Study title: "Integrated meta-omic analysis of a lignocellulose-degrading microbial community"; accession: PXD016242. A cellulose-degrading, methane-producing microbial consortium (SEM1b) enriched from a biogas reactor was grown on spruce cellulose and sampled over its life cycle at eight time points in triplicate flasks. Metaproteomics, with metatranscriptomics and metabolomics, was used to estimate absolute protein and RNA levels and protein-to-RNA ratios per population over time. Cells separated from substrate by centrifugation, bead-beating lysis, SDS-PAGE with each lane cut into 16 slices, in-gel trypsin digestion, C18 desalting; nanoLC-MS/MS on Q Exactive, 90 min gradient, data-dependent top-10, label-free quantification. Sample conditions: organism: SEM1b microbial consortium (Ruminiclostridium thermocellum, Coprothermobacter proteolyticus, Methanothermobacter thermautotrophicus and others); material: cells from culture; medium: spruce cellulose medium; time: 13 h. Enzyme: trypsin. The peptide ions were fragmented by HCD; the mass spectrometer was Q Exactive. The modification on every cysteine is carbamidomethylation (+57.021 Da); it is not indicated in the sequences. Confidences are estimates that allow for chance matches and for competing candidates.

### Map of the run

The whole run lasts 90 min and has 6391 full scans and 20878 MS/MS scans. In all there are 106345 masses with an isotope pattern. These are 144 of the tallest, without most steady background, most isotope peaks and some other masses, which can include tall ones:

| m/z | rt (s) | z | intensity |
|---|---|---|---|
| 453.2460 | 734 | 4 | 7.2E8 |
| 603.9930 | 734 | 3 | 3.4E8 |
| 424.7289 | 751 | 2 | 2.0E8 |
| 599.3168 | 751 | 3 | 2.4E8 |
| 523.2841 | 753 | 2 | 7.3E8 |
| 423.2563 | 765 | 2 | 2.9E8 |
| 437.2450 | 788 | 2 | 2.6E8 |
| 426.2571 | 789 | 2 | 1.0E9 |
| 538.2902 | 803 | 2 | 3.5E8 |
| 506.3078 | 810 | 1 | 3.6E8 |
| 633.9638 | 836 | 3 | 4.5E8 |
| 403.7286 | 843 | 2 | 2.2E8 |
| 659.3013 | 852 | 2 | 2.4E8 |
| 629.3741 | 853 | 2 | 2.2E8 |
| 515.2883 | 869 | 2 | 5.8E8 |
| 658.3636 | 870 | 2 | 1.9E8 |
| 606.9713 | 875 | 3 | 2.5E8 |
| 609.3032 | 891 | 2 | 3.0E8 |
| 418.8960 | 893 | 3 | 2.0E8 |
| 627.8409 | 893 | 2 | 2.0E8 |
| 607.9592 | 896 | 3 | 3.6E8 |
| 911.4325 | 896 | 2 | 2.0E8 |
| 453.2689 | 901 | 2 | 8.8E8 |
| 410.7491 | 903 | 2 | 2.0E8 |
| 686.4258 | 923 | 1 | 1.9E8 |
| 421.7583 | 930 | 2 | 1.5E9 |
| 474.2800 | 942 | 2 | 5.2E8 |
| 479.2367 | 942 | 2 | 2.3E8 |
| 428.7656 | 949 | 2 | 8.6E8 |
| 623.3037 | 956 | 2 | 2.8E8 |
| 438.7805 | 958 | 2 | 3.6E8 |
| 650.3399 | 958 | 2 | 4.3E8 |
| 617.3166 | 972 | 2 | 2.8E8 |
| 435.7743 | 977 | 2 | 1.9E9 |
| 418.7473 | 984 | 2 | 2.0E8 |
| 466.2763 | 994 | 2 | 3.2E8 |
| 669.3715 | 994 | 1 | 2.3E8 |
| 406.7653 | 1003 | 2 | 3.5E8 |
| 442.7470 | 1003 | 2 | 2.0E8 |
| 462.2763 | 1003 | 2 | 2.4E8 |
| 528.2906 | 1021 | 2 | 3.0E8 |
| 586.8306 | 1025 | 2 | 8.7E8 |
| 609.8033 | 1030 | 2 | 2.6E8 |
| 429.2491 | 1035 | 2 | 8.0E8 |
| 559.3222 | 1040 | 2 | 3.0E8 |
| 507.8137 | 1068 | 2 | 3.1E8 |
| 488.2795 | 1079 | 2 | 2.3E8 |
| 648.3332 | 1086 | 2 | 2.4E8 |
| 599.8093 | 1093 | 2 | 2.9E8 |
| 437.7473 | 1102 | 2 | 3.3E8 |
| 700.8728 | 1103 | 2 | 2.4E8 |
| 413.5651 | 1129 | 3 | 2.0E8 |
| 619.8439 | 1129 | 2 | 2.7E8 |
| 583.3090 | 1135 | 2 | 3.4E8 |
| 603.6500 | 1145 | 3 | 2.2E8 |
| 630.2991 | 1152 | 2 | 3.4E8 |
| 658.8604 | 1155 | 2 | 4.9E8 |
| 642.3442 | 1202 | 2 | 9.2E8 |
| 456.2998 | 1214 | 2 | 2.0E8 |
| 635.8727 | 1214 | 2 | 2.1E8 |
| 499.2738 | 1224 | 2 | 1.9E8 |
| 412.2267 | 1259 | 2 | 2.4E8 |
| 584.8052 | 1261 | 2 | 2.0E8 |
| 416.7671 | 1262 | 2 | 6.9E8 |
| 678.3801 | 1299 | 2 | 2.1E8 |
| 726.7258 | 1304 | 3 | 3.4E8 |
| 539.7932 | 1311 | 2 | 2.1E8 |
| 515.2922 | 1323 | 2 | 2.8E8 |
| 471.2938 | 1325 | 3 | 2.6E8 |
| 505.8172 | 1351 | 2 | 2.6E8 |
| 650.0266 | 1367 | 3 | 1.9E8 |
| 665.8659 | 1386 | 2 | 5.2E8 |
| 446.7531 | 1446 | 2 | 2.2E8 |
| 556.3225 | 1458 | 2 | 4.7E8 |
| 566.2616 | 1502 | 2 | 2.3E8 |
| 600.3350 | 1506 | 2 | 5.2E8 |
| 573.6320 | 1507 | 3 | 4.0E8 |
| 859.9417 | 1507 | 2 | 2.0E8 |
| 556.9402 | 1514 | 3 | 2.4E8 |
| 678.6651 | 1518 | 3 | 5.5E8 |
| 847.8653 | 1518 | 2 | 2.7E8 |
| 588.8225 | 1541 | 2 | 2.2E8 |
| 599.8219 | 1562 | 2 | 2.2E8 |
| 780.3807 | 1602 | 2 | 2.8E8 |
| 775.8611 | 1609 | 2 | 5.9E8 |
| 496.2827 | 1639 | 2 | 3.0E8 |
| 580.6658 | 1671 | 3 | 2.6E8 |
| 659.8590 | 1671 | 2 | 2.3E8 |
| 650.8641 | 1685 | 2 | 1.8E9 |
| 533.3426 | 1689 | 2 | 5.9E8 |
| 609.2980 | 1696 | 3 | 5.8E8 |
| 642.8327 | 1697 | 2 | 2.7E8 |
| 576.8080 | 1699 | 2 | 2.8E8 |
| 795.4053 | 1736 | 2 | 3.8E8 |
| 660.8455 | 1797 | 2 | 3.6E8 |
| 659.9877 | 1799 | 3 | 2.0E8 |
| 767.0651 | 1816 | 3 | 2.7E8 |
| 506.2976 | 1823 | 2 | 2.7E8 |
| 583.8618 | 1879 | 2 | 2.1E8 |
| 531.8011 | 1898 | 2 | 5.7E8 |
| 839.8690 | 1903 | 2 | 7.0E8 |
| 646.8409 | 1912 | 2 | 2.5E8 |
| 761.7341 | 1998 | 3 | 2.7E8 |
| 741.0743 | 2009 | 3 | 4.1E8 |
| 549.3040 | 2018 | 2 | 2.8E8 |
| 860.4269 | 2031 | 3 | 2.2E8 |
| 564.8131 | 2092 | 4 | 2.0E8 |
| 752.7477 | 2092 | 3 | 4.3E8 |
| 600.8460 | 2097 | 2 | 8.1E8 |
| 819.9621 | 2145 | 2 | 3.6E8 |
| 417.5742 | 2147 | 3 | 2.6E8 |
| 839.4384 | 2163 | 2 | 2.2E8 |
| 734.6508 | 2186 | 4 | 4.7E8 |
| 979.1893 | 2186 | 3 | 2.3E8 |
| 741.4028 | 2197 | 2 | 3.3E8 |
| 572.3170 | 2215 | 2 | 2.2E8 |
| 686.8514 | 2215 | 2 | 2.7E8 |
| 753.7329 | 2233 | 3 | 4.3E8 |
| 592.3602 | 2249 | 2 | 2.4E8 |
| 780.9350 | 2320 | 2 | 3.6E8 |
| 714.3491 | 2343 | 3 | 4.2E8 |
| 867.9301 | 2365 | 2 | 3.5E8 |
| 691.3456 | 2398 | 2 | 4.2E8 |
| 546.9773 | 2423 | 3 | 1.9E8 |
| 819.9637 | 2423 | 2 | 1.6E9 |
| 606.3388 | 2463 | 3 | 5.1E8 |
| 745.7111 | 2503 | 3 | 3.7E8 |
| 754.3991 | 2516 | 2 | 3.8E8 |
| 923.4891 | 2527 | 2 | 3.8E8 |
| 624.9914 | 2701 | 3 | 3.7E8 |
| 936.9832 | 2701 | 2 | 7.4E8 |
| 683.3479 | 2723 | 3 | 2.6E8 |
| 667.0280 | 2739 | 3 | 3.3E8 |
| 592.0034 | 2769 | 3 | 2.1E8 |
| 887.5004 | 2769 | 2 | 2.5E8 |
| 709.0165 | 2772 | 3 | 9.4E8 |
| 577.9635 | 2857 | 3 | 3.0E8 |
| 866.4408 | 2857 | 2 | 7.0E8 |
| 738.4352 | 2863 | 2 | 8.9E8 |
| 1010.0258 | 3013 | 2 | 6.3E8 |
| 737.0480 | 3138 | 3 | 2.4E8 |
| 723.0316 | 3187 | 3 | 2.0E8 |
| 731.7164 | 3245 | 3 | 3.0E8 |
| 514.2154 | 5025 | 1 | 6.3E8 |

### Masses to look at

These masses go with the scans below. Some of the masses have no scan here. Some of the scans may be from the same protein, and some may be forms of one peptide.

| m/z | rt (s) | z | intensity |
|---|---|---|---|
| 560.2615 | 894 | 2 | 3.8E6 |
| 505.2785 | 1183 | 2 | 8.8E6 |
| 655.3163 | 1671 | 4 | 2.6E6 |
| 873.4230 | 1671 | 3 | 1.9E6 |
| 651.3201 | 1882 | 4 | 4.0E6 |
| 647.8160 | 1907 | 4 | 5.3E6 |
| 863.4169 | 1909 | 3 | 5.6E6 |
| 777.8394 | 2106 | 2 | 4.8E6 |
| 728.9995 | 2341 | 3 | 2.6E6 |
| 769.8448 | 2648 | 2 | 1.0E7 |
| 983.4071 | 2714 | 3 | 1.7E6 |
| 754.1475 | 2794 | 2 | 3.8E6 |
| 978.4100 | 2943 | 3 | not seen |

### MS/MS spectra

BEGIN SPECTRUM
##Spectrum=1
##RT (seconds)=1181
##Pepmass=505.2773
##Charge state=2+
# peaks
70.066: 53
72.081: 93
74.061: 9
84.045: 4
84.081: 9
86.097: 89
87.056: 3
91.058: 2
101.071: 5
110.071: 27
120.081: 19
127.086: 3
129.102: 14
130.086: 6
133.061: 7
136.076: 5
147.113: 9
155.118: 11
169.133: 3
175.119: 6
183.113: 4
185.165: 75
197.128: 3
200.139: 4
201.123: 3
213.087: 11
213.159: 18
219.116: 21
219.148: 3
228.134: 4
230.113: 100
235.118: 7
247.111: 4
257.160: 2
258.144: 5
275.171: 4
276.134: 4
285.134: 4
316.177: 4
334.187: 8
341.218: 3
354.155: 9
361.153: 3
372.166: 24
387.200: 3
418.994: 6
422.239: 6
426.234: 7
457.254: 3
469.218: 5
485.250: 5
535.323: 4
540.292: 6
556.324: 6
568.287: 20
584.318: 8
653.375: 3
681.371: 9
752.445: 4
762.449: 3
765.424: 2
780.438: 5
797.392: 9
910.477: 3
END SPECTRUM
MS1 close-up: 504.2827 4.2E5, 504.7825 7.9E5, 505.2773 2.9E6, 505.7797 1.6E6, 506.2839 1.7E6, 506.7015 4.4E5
Putative peptide: VLSFHPVPN
Conf.: almost certain, 98%
Source protein: Beta-lactamase domain protein (Cthe_1485, A3DFI5, Acetivibrio thermocellus)
Assignments: 230.113 is y2 | 72.081 is imm V | 86.097 is imm L/I | 185.165 is a2 | 70.066 is imm P | 110.071 is imm H | 372.166 is internal SFH | 120.081 is imm F | 213.159 is b2 | 213.087 is y2-NH3 | 354.155 is internal SFH-H2O | 681.371 is b6 | 797.392 is y7 | 334.187 is internal HPV | 584.318 is b5 | 426.234 is y4 | 235.118 is internal HP | 133.061 is y1 | 556.324 is a5 | 780.438 is b7 | 469.218 is internal SFHP | 485.250 is internal LSFH | 285.134 is internal FH | 183.113 is internal LS-H2O | 752.445 is a7 | 653.375 is a6 | 201.123 is internal LS | 197.128 is internal PV | 910.477 is y8 | 169.133 is internal PV-CO | 87.056 is imm N

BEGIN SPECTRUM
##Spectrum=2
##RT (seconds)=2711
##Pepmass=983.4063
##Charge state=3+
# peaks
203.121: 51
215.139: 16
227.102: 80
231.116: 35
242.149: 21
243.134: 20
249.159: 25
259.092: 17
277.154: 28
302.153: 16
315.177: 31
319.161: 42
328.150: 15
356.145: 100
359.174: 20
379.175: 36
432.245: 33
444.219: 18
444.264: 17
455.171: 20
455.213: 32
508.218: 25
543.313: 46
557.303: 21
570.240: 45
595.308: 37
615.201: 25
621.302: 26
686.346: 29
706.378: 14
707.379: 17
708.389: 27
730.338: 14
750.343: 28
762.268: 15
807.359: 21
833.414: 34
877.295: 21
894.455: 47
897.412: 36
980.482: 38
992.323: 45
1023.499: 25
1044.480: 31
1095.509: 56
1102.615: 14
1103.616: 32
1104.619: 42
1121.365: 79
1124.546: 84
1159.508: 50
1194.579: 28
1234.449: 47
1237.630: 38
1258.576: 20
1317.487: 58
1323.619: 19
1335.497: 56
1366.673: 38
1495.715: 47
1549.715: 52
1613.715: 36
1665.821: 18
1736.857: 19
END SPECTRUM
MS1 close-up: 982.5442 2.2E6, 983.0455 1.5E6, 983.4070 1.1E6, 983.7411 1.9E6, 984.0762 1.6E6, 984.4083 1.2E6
Putative peptide: MGEHCFDDELTPEEVDFFELEGM[Oxidation]R
Conf.: almost certain, 99%
Source protein: Beta-lactamase domain protein (Cthe_1485, A3DFI5, Acetivibrio thermocellus)
Assignments: 356.145 is internal PEE | 1121.365 is b9 | 1317.487 is b11-H2O | 1095.509 is y9-CH4SO | 1335.497 is b11 | 1549.715 is y13-CH4SO | 1159.508 is y9 | 1234.449 is b10 | 570.240 is internal PEEVD | 992.323 is b8 | 980.482 is y8-CH4SO | 897.412 is y7 | 379.175 is y3 | 1613.715 is y13 | 833.414 is y7-CH4SO | 455.213 is internal PEEV | 315.177 is y3-CH4SO | 1044.480 is y8 | 686.346 is y6-CH4SO | 750.343 is y6 | 1194.579 is y10-CH4SO | 621.302 is y5 | 508.218 is y4 | 615.201 is b5 | 807.359 is y13²⁺ | 557.303 is y5-CH4SO | 877.295 is b7 | 455.171 is b4 | 1258.576 is y10 | 1323.619 is y11-CH4SO | 444.219 is y4-CH4SO | 302.153 is y5-H2O²⁺ | 762.268 is b6 | 328.150 is internal TPE
Likely interfering peptide: MVAGLEEITEGELYIGDK [z=2] - 231.116 is b2 | 319.161 is y3 | 359.174 is b4 | 432.245 is y4 | 595.308 is y5 | 708.389 is y6 | 730.338 is b7 | 894.455 is y8 | 1023.499 is y9 | 1124.546 is y10 | 1237.630 is y11 | 1366.673 is y12 | 1495.715 is y13 | 1665.821 is y15 | 1736.857 is y16

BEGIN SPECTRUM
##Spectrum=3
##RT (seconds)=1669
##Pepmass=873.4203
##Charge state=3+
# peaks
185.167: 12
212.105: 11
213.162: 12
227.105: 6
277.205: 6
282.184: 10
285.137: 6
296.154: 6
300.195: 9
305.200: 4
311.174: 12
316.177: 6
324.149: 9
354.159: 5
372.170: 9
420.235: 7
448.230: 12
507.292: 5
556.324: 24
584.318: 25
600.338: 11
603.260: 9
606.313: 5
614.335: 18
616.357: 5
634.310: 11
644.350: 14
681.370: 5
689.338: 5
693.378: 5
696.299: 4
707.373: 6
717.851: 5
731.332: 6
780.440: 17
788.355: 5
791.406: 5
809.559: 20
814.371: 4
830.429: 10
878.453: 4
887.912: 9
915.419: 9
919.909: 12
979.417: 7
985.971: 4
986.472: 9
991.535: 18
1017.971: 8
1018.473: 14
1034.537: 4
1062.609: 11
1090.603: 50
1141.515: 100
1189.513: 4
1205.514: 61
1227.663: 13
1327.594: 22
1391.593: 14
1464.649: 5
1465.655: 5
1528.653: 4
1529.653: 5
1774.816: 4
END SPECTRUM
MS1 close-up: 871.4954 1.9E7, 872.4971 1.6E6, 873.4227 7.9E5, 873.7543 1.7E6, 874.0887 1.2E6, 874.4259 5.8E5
Putative peptide: no confident match

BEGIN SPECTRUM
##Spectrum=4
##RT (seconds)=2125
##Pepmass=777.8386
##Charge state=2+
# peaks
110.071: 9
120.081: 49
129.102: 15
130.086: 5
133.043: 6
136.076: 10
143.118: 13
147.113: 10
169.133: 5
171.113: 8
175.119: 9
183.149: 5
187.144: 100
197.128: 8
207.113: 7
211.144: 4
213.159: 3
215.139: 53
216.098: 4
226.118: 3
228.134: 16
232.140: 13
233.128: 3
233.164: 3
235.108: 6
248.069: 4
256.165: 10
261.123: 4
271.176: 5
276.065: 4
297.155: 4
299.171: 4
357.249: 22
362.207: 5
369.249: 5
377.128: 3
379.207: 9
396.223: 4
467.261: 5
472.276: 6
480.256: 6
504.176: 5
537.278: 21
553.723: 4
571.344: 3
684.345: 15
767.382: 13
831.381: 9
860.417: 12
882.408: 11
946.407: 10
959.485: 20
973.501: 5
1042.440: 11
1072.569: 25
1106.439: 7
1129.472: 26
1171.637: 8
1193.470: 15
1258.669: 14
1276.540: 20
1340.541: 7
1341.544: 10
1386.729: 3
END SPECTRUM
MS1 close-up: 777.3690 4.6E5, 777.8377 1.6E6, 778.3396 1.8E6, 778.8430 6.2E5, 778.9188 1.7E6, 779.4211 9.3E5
Putative peptide: TLFSCDM[Oxidation]FGTFGR
Conf.: almost certain, 99%
Source protein: Beta-lactamase domain protein (Cthe_1485, A3DFI5, Acetivibrio thermocellus)
Assignments: 187.144 is a2 | 215.139 is b2 | 120.081 is imm F | 1129.472 is y10-CH4SO | 537.278 is y5 | 1276.540 is y11-CH4SO | 684.345 is y6 | 1193.470 is y10 | 232.140 is y2 | 767.382 is y7-CH4SO | 1042.440 is y9-CH4SO | 882.408 is y8-CH4SO | 946.407 is y8 | 1341.544 is y11 M+1 | 379.207 is y3 | 175.119 is y1 | 831.381 is y7 | 197.128 is b2-H2O | 1106.439 is y9 | 1340.541 is y11 | 207.113 is internal FS-CO | 235.108 is internal FS | 133.043 is imm C(cam) | 480.256 is y4 | 362.207 is b3 | 553.723 is y9²⁺ | 276.065 is internal CD | 248.069 is internal SC

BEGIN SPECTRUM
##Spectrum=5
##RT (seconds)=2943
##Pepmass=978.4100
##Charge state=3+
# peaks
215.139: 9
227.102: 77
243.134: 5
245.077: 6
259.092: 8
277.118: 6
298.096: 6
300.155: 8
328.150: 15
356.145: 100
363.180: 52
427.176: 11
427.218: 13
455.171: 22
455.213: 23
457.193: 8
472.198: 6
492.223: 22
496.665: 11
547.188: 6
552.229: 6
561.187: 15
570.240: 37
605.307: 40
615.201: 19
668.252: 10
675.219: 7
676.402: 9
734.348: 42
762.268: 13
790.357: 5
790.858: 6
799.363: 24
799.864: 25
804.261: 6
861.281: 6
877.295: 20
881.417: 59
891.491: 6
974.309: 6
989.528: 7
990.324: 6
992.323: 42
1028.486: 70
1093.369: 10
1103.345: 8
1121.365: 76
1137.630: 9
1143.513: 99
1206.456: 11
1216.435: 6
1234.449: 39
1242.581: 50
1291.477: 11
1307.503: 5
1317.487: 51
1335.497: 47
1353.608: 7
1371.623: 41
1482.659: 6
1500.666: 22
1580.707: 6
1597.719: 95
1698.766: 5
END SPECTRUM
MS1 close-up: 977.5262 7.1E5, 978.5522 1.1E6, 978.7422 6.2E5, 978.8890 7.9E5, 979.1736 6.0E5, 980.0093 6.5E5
Putative peptide: MGEHCFDDELTPEEVDFFELEGMR as its M+1 isotope
Conf.: almost certain, 99%
Source protein: Beta-lactamase domain protein (Cthe_1485, A3DFI5, Acetivibrio thermocellus)
Assignments: 356.145 is internal PEE | 1143.513 is y9 | 1597.719 is y13 | 227.102 is internal PE | 1121.365 is b9 | 1028.486 is y8 | 881.417 is y7 | 363.180 is y3 | 1317.487 is b11-H2O | 1242.581 is y10 | 1335.497 is b11 | 734.348 is y6 | 992.323 is b8 | 1371.623 is y11 | 605.307 is y5 | 1234.449 is b10 | 570.240 is internal PEEVD | 799.864 is y13²⁺ M+1 | 799.363 is y13²⁺ | 455.213 is internal PEEV | 1500.666 is y12 | 455.171 is b4 | 492.223 is y4 | 877.295 is b7 | 615.201 is b5 | 561.187 is b9²⁺ | 328.150 is internal TPE | 762.268 is b6 | 427.176 is a4 | 1206.456 is a10 | 496.665 is b8²⁺ | 1093.369 is a9 | 668.252 is b11²⁺ | 215.139 is internal LT | 259.092 is internal EE | 457.193 is internal TPEE | 300.155 is internal LEG | 1103.345 is b9-H2O | 1353.608 is y11-H2O | 245.077 is internal DE | 790.858 is y13-H2O²⁺ M+1 | 277.118 is internal FE | 298.096 is internal HC | 1216.435 is b10-H2O | 1482.659 is y12-H2O | 974.309 is b8-H2O | 790.357 is y13-H2O²⁺ | 243.134 is internal EL | 1698.766 is y14 | 1307.503 is a11

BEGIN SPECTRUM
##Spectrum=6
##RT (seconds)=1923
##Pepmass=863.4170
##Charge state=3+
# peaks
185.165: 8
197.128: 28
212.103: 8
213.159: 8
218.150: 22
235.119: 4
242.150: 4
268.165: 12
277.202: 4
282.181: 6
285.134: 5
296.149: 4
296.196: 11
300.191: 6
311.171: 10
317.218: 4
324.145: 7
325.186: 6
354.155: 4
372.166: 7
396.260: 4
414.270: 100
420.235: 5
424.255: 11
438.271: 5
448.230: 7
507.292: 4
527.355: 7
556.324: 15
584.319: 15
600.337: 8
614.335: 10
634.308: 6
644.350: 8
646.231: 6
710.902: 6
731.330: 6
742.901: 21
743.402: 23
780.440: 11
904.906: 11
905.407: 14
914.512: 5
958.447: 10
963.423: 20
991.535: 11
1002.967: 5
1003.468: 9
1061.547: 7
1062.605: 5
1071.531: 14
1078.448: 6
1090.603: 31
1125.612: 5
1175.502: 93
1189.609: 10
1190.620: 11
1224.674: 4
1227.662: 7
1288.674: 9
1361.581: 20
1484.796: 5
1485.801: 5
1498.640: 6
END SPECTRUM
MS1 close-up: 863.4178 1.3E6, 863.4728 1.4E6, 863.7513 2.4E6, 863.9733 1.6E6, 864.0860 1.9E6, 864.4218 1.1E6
Compared with scan 1, the neutral mass is about 1578.69 Da heavier. Recurring here: scan 1's b2, b5 and b7.
Putative peptide: VLSFHPVPNVHWPDTMYTYER
Conf.: almost certain, 99%
Source protein: Beta-lactamase domain protein (Cthe_1485, A3DFI5, Acetivibrio thermocellus)
Assignments: 1175.502 is y9 | 1090.603 is b10 | 1361.581 is y10 | 963.423 is y7 | 556.324 is a5 | 584.319 is b5 | 905.407 is y14²⁺ M+1 | 780.440 is b7 | 904.906 is y14²⁺ | 991.535 is b9 | 614.335 is b11²⁺ | 311.171 is internal VPN | 1003.468 is y16²⁺ M+1 | 185.165 is a2 | 213.159 is b2 | 644.350 is internal PVPNVH | 1227.662 is b11 | 448.230 is internal PNVH | 372.166 is internal SFH | 1498.640 is y11 | 634.308 is internal PNVHW | 300.191 is b3 | 731.330 is y5 | 1078.448 is y8 | 282.181 is b3-H2O | 1002.967 is y16²⁺ | 1062.605 is a10 | 507.292 is internal PVPNV | 354.155 is internal SFH-H2O

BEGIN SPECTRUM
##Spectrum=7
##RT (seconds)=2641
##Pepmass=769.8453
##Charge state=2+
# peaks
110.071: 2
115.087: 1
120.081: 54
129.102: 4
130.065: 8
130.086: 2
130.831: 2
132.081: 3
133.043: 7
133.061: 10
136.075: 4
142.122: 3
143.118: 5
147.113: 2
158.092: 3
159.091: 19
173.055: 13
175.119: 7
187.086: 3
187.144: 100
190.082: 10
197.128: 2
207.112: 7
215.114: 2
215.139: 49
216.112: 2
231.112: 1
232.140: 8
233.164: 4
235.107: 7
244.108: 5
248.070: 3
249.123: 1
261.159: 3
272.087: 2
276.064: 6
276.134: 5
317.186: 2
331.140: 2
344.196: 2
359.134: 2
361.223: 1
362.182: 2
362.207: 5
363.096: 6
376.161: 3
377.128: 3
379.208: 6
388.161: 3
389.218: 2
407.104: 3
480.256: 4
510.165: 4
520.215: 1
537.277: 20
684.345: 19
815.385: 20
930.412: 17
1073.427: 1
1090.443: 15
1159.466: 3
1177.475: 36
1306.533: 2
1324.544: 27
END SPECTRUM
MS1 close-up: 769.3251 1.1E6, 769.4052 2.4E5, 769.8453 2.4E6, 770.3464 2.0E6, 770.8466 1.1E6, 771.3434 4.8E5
Compared with scan 4, this peptide measures about 15.99 Da lighter. The peaks in common include that scan's b2, b3, y1, y2, y3, y4, y5 and y6. Shifted by that mass: scan 4's y7 to 815.385, y8 to 930.412, y9 to 1090.443, y10 to 1177.475, y11 to 1324.544.
Putative peptide: TLFSCDMFGTFGR
Conf.: almost certain, 99%
Source protein: Beta-lactamase domain protein (Cthe_1485, A3DFI5, Acetivibrio thermocellus)
Assignments: 187.144 is a2 | 120.081 is imm F | 215.139 is b2 | 1177.475 is y10 | 1324.544 is y11 | 537.277 is y5 | 815.385 is y7 | 684.345 is y6 | 930.412 is y8 | 1090.443 is y9 | 232.140 is y2 | 207.112 is internal FS-CO | 175.119 is y1 | 235.107 is internal FS | 133.043 is imm C(cam) | 379.208 is y3 | 363.096 is internal SCD | 276.064 is internal CD | 362.207 is b3 | 480.256 is y4 | 510.165 is internal FSCD | 233.164 is internal LF-CO | 261.159 is internal LF | 158.092 is y1-NH3 | 248.070 is internal SC | 407.104 is internal CDM | 1159.466 is y10-H2O | 344.196 is b3-H2O | 1306.533 is y11-H2O | 362.182 is y3-NH3 | 215.114 is y2-NH3 | 197.128 is b2-H2O | 249.123 is internal TF | 231.112 is internal TF-H2O

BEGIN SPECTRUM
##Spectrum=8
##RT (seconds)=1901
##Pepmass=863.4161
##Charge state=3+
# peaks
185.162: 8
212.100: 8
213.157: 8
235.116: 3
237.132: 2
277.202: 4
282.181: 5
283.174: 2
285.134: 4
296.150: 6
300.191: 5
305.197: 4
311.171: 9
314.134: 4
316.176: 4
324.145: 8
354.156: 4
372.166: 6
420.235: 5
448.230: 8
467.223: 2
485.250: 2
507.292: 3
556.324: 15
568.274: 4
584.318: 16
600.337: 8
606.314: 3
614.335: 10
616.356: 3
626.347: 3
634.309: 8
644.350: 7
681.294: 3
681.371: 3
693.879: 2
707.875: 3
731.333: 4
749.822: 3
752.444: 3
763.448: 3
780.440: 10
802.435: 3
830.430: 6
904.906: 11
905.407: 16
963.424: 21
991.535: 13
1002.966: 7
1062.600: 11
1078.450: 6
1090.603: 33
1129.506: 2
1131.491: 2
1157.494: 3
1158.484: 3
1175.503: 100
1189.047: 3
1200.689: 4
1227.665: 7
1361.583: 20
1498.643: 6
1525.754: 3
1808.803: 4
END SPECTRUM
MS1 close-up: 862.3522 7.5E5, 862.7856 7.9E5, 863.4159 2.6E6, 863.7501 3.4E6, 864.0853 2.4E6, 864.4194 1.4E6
Same precursor as scan 6 and at about the same time. Shared peaks include that scan's y5, y7, y8, y9, y10, y11, y14²⁺ and y16²⁺.
Putative peptide: VLSFHPVPNVHWPDTMYTYER
Conf.: almost certain, 99%
Source protein: Beta-lactamase domain protein (Cthe_1485, A3DFI5, Acetivibrio thermocellus)
Assignments: 1175.503 is y9 | 1090.603 is b10 | 963.424 is y7 | 1361.583 is y10 | 584.318 is b5 | 905.407 is y14²⁺ M+1 | 556.324 is a5 | 991.535 is b9 | 904.906 is y14²⁺ | 780.440 is b7 | 614.335 is b11²⁺ | 311.171 is internal VPN | 324.145 is internal HW | 448.230 is internal PNVH | 634.309 is internal PNVHW | 213.157 is b2 | 185.162 is a2 | 644.350 is internal PVPNVH | 1227.665 is b11 | 1002.966 is y16²⁺ | 372.166 is internal SFH | 1498.643 is y11 | 1078.450 is y8 | 296.150 is internal HW-CO | 282.181 is b3-H2O | 300.191 is b3 | 1808.803 is y14 | 285.134 is internal FH | 731.333 is y5 | 354.156 is internal SFH-H2O | 568.274 is y4 | 314.134 is internal PDT | 1158.484 is y9-NH3 | 681.371 is b6 | 749.822 is y11²⁺ | 1157.494 is y9-H2O | 507.292 is internal PVPNV | 681.294 is y10²⁺ | 752.444 is a7 | 467.223 is y3 | 485.250 is internal LSFH

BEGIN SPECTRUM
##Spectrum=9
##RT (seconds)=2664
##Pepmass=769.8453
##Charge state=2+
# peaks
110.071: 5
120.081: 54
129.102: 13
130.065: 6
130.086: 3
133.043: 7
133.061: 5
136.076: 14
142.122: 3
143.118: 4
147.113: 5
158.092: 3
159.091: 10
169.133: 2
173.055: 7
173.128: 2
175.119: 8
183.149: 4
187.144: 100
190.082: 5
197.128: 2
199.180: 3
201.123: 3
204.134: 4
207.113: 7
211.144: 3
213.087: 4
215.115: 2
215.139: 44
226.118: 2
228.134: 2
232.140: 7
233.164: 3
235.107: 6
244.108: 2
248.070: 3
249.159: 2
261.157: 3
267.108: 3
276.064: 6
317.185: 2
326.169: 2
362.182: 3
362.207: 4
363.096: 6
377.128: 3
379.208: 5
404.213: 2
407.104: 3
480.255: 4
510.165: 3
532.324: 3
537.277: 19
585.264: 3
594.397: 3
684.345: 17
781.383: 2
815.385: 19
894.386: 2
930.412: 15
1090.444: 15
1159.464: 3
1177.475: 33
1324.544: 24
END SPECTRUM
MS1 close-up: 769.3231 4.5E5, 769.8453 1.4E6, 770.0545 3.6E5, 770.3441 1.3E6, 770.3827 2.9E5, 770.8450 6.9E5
Same precursor as scan 7 and at about the same time. Shared peaks include that scan's y4, y5, y6, y7, y8, y9, y10 and y11.
Putative peptide: TLFSCDMFGTFGR
Conf.: almost certain, 99%
Source protein: Beta-lactamase domain protein (Cthe_1485, A3DFI5, Acetivibrio thermocellus)
Assignments: 187.144 is a2 | 120.081 is imm F | 215.139 is b2 | 1177.475 is y10 | 1324.544 is y11 | 537.277 is y5 | 815.385 is y7 | 684.345 is y6 | 1090.444 is y9 | 930.412 is y8 | 175.119 is y1 | 207.113 is internal FS-CO | 232.140 is y2 | 133.043 is imm C(cam) | 363.096 is internal SCD | 235.107 is internal FS | 276.064 is internal CD | 379.208 is y3 | 362.207 is b3 | 480.255 is y4 | 407.104 is internal CDM | 233.164 is internal LF-CO | 248.070 is internal SC | 510.165 is internal FSCD | 158.092 is y1-NH3 | 362.182 is y3-NH3 | 261.157 is internal LF | 1159.464 is y10-H2O | 215.115 is y2-NH3 | 197.128 is b2-H2O

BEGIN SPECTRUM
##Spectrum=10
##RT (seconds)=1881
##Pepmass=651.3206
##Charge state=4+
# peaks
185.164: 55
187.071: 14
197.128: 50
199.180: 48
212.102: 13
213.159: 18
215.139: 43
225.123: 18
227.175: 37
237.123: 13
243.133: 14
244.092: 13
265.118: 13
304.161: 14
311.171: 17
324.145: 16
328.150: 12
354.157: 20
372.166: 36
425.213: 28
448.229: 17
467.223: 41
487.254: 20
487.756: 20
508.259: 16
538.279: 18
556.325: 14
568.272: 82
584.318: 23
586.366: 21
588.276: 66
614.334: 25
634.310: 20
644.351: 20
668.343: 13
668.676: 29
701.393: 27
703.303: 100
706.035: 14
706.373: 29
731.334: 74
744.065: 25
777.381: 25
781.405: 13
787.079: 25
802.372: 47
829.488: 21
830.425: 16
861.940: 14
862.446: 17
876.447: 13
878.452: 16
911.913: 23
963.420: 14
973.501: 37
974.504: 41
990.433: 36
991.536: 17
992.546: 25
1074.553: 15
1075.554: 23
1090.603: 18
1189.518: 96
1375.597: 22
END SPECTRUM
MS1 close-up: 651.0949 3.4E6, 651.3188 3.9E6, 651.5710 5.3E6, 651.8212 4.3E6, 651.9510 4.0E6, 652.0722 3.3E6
Putative peptide: none found

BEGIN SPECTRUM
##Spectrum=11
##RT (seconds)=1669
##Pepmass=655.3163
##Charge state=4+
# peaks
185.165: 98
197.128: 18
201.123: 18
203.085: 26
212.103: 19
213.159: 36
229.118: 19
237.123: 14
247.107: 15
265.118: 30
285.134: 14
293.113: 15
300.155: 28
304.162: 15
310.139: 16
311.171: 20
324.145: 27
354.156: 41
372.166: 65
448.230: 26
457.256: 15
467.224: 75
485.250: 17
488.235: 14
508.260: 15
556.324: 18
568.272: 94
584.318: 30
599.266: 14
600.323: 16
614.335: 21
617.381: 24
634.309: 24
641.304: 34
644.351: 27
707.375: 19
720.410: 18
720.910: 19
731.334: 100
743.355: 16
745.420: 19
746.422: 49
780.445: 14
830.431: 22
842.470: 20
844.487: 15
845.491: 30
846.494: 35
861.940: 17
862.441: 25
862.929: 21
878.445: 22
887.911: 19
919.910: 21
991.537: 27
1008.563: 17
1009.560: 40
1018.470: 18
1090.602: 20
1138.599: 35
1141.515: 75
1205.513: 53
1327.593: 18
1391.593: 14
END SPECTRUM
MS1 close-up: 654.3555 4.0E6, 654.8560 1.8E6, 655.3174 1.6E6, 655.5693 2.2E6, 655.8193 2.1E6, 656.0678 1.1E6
Putative peptide: none found

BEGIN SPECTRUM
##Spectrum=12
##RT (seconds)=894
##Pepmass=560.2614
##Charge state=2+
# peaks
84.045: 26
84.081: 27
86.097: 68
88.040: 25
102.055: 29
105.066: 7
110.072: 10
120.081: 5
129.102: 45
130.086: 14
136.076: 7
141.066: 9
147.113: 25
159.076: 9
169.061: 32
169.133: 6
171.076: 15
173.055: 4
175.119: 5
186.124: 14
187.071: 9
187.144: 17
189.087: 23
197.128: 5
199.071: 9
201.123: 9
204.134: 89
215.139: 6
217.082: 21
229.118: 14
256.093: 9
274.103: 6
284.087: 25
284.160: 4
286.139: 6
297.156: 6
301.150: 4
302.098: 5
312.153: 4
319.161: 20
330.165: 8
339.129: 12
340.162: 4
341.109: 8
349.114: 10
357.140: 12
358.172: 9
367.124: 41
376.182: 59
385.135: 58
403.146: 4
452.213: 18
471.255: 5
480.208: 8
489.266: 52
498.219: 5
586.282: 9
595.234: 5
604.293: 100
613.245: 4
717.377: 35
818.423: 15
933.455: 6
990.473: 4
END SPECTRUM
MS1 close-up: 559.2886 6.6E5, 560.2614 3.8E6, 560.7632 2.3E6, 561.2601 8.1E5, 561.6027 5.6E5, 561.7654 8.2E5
Putative peptide: EGDTLDLGN[Deamidated]GK
Conf.: almost certain, 99%
Source protein: Beta-lactamase domain protein (Cthe_1485, A3DFI5, Acetivibrio thermocellus)
Assignments: 604.293 is y6 | 204.134 is y2 | 86.097 is imm L/I | 376.182 is y4 | 385.135 is b4-H2O | 489.266 is y5 | 129.102 is y1-H2O | 717.377 is y7 | 169.061 is b2-H2O | 102.055 is a1 | 84.081 is imm K-NH3 | 84.045 is imm E-H2O | 147.113 is y1 | 88.040 is imm D | 284.087 is b3-H2O | 189.087 is internal DT-CO | 217.082 is internal DT | 319.161 is y3 | 187.144 is internal TL-CO | 818.423 is y8 | 186.124 is y2-H2O | 229.118 is internal LD | 130.086 is y1-NH3 | 201.123 is internal LD-CO | 586.282 is y6-H2O | 358.172 is y4-H2O | 159.076 is a2 | 187.071 is b2 | 199.071 is internal DT-H2O | 330.165 is internal DTL | 933.455 is y9 | 215.139 is internal TL | 286.139 is internal DLG | 274.103 is a3 | 197.128 is internal TL-H2O | 302.098 is b3 | 498.219 is b5-H2O | 990.473 is y10 | 613.245 is b6-H2O | 301.150 is y3-H2O | 403.146 is b4 | 173.055 is internal GD | 312.153 is internal DTL-H2O

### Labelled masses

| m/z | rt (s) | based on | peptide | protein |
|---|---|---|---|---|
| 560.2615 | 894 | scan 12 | EGDTLDLGN[Deamidated]GK | Beta-lactamase domain protein (A3DFI5) |
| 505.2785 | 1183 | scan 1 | VLSFHPVPN | Beta-lactamase domain protein (A3DFI5) |
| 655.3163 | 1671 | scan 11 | unknown | - |
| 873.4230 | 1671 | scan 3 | unknown | - |
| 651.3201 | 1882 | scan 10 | unknown | - |
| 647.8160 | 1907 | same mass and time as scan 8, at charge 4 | VLSFHPVPNVHWPDTMYTYER | Beta-lactamase domain protein (A3DFI5) |
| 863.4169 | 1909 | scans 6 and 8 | VLSFHPVPNVHWPDTMYTYER | Beta-lactamase domain protein (A3DFI5) |
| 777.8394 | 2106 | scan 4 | TLFSCDM[Oxidation]FGTFGR | Beta-lactamase domain protein (A3DFI5) |
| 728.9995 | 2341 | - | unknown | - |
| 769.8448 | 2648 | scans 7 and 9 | TLFSCDMFGTFGR | Beta-lactamase domain protein (A3DFI5) |
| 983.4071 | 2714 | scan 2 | MGEHCFDDELTPEEVDFFELEGM[Oxidation]R | Beta-lactamase domain protein (A3DFI5) |
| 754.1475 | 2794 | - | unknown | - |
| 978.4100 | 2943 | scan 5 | MGEHCFDDELTPEEVDFFELEGMR as its M+1 isotope | Beta-lactamase domain protein (A3DFI5) |

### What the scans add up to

- Scans 1, 2, 4, 5, 6, 7, 8, 9 and 12: 5 peptides of Beta-lactamase domain protein (Cthe_1485, A3DFI5, Acetivibrio thermocellus). These scans cover residues 136-167 and 171-207 of its 417 residues.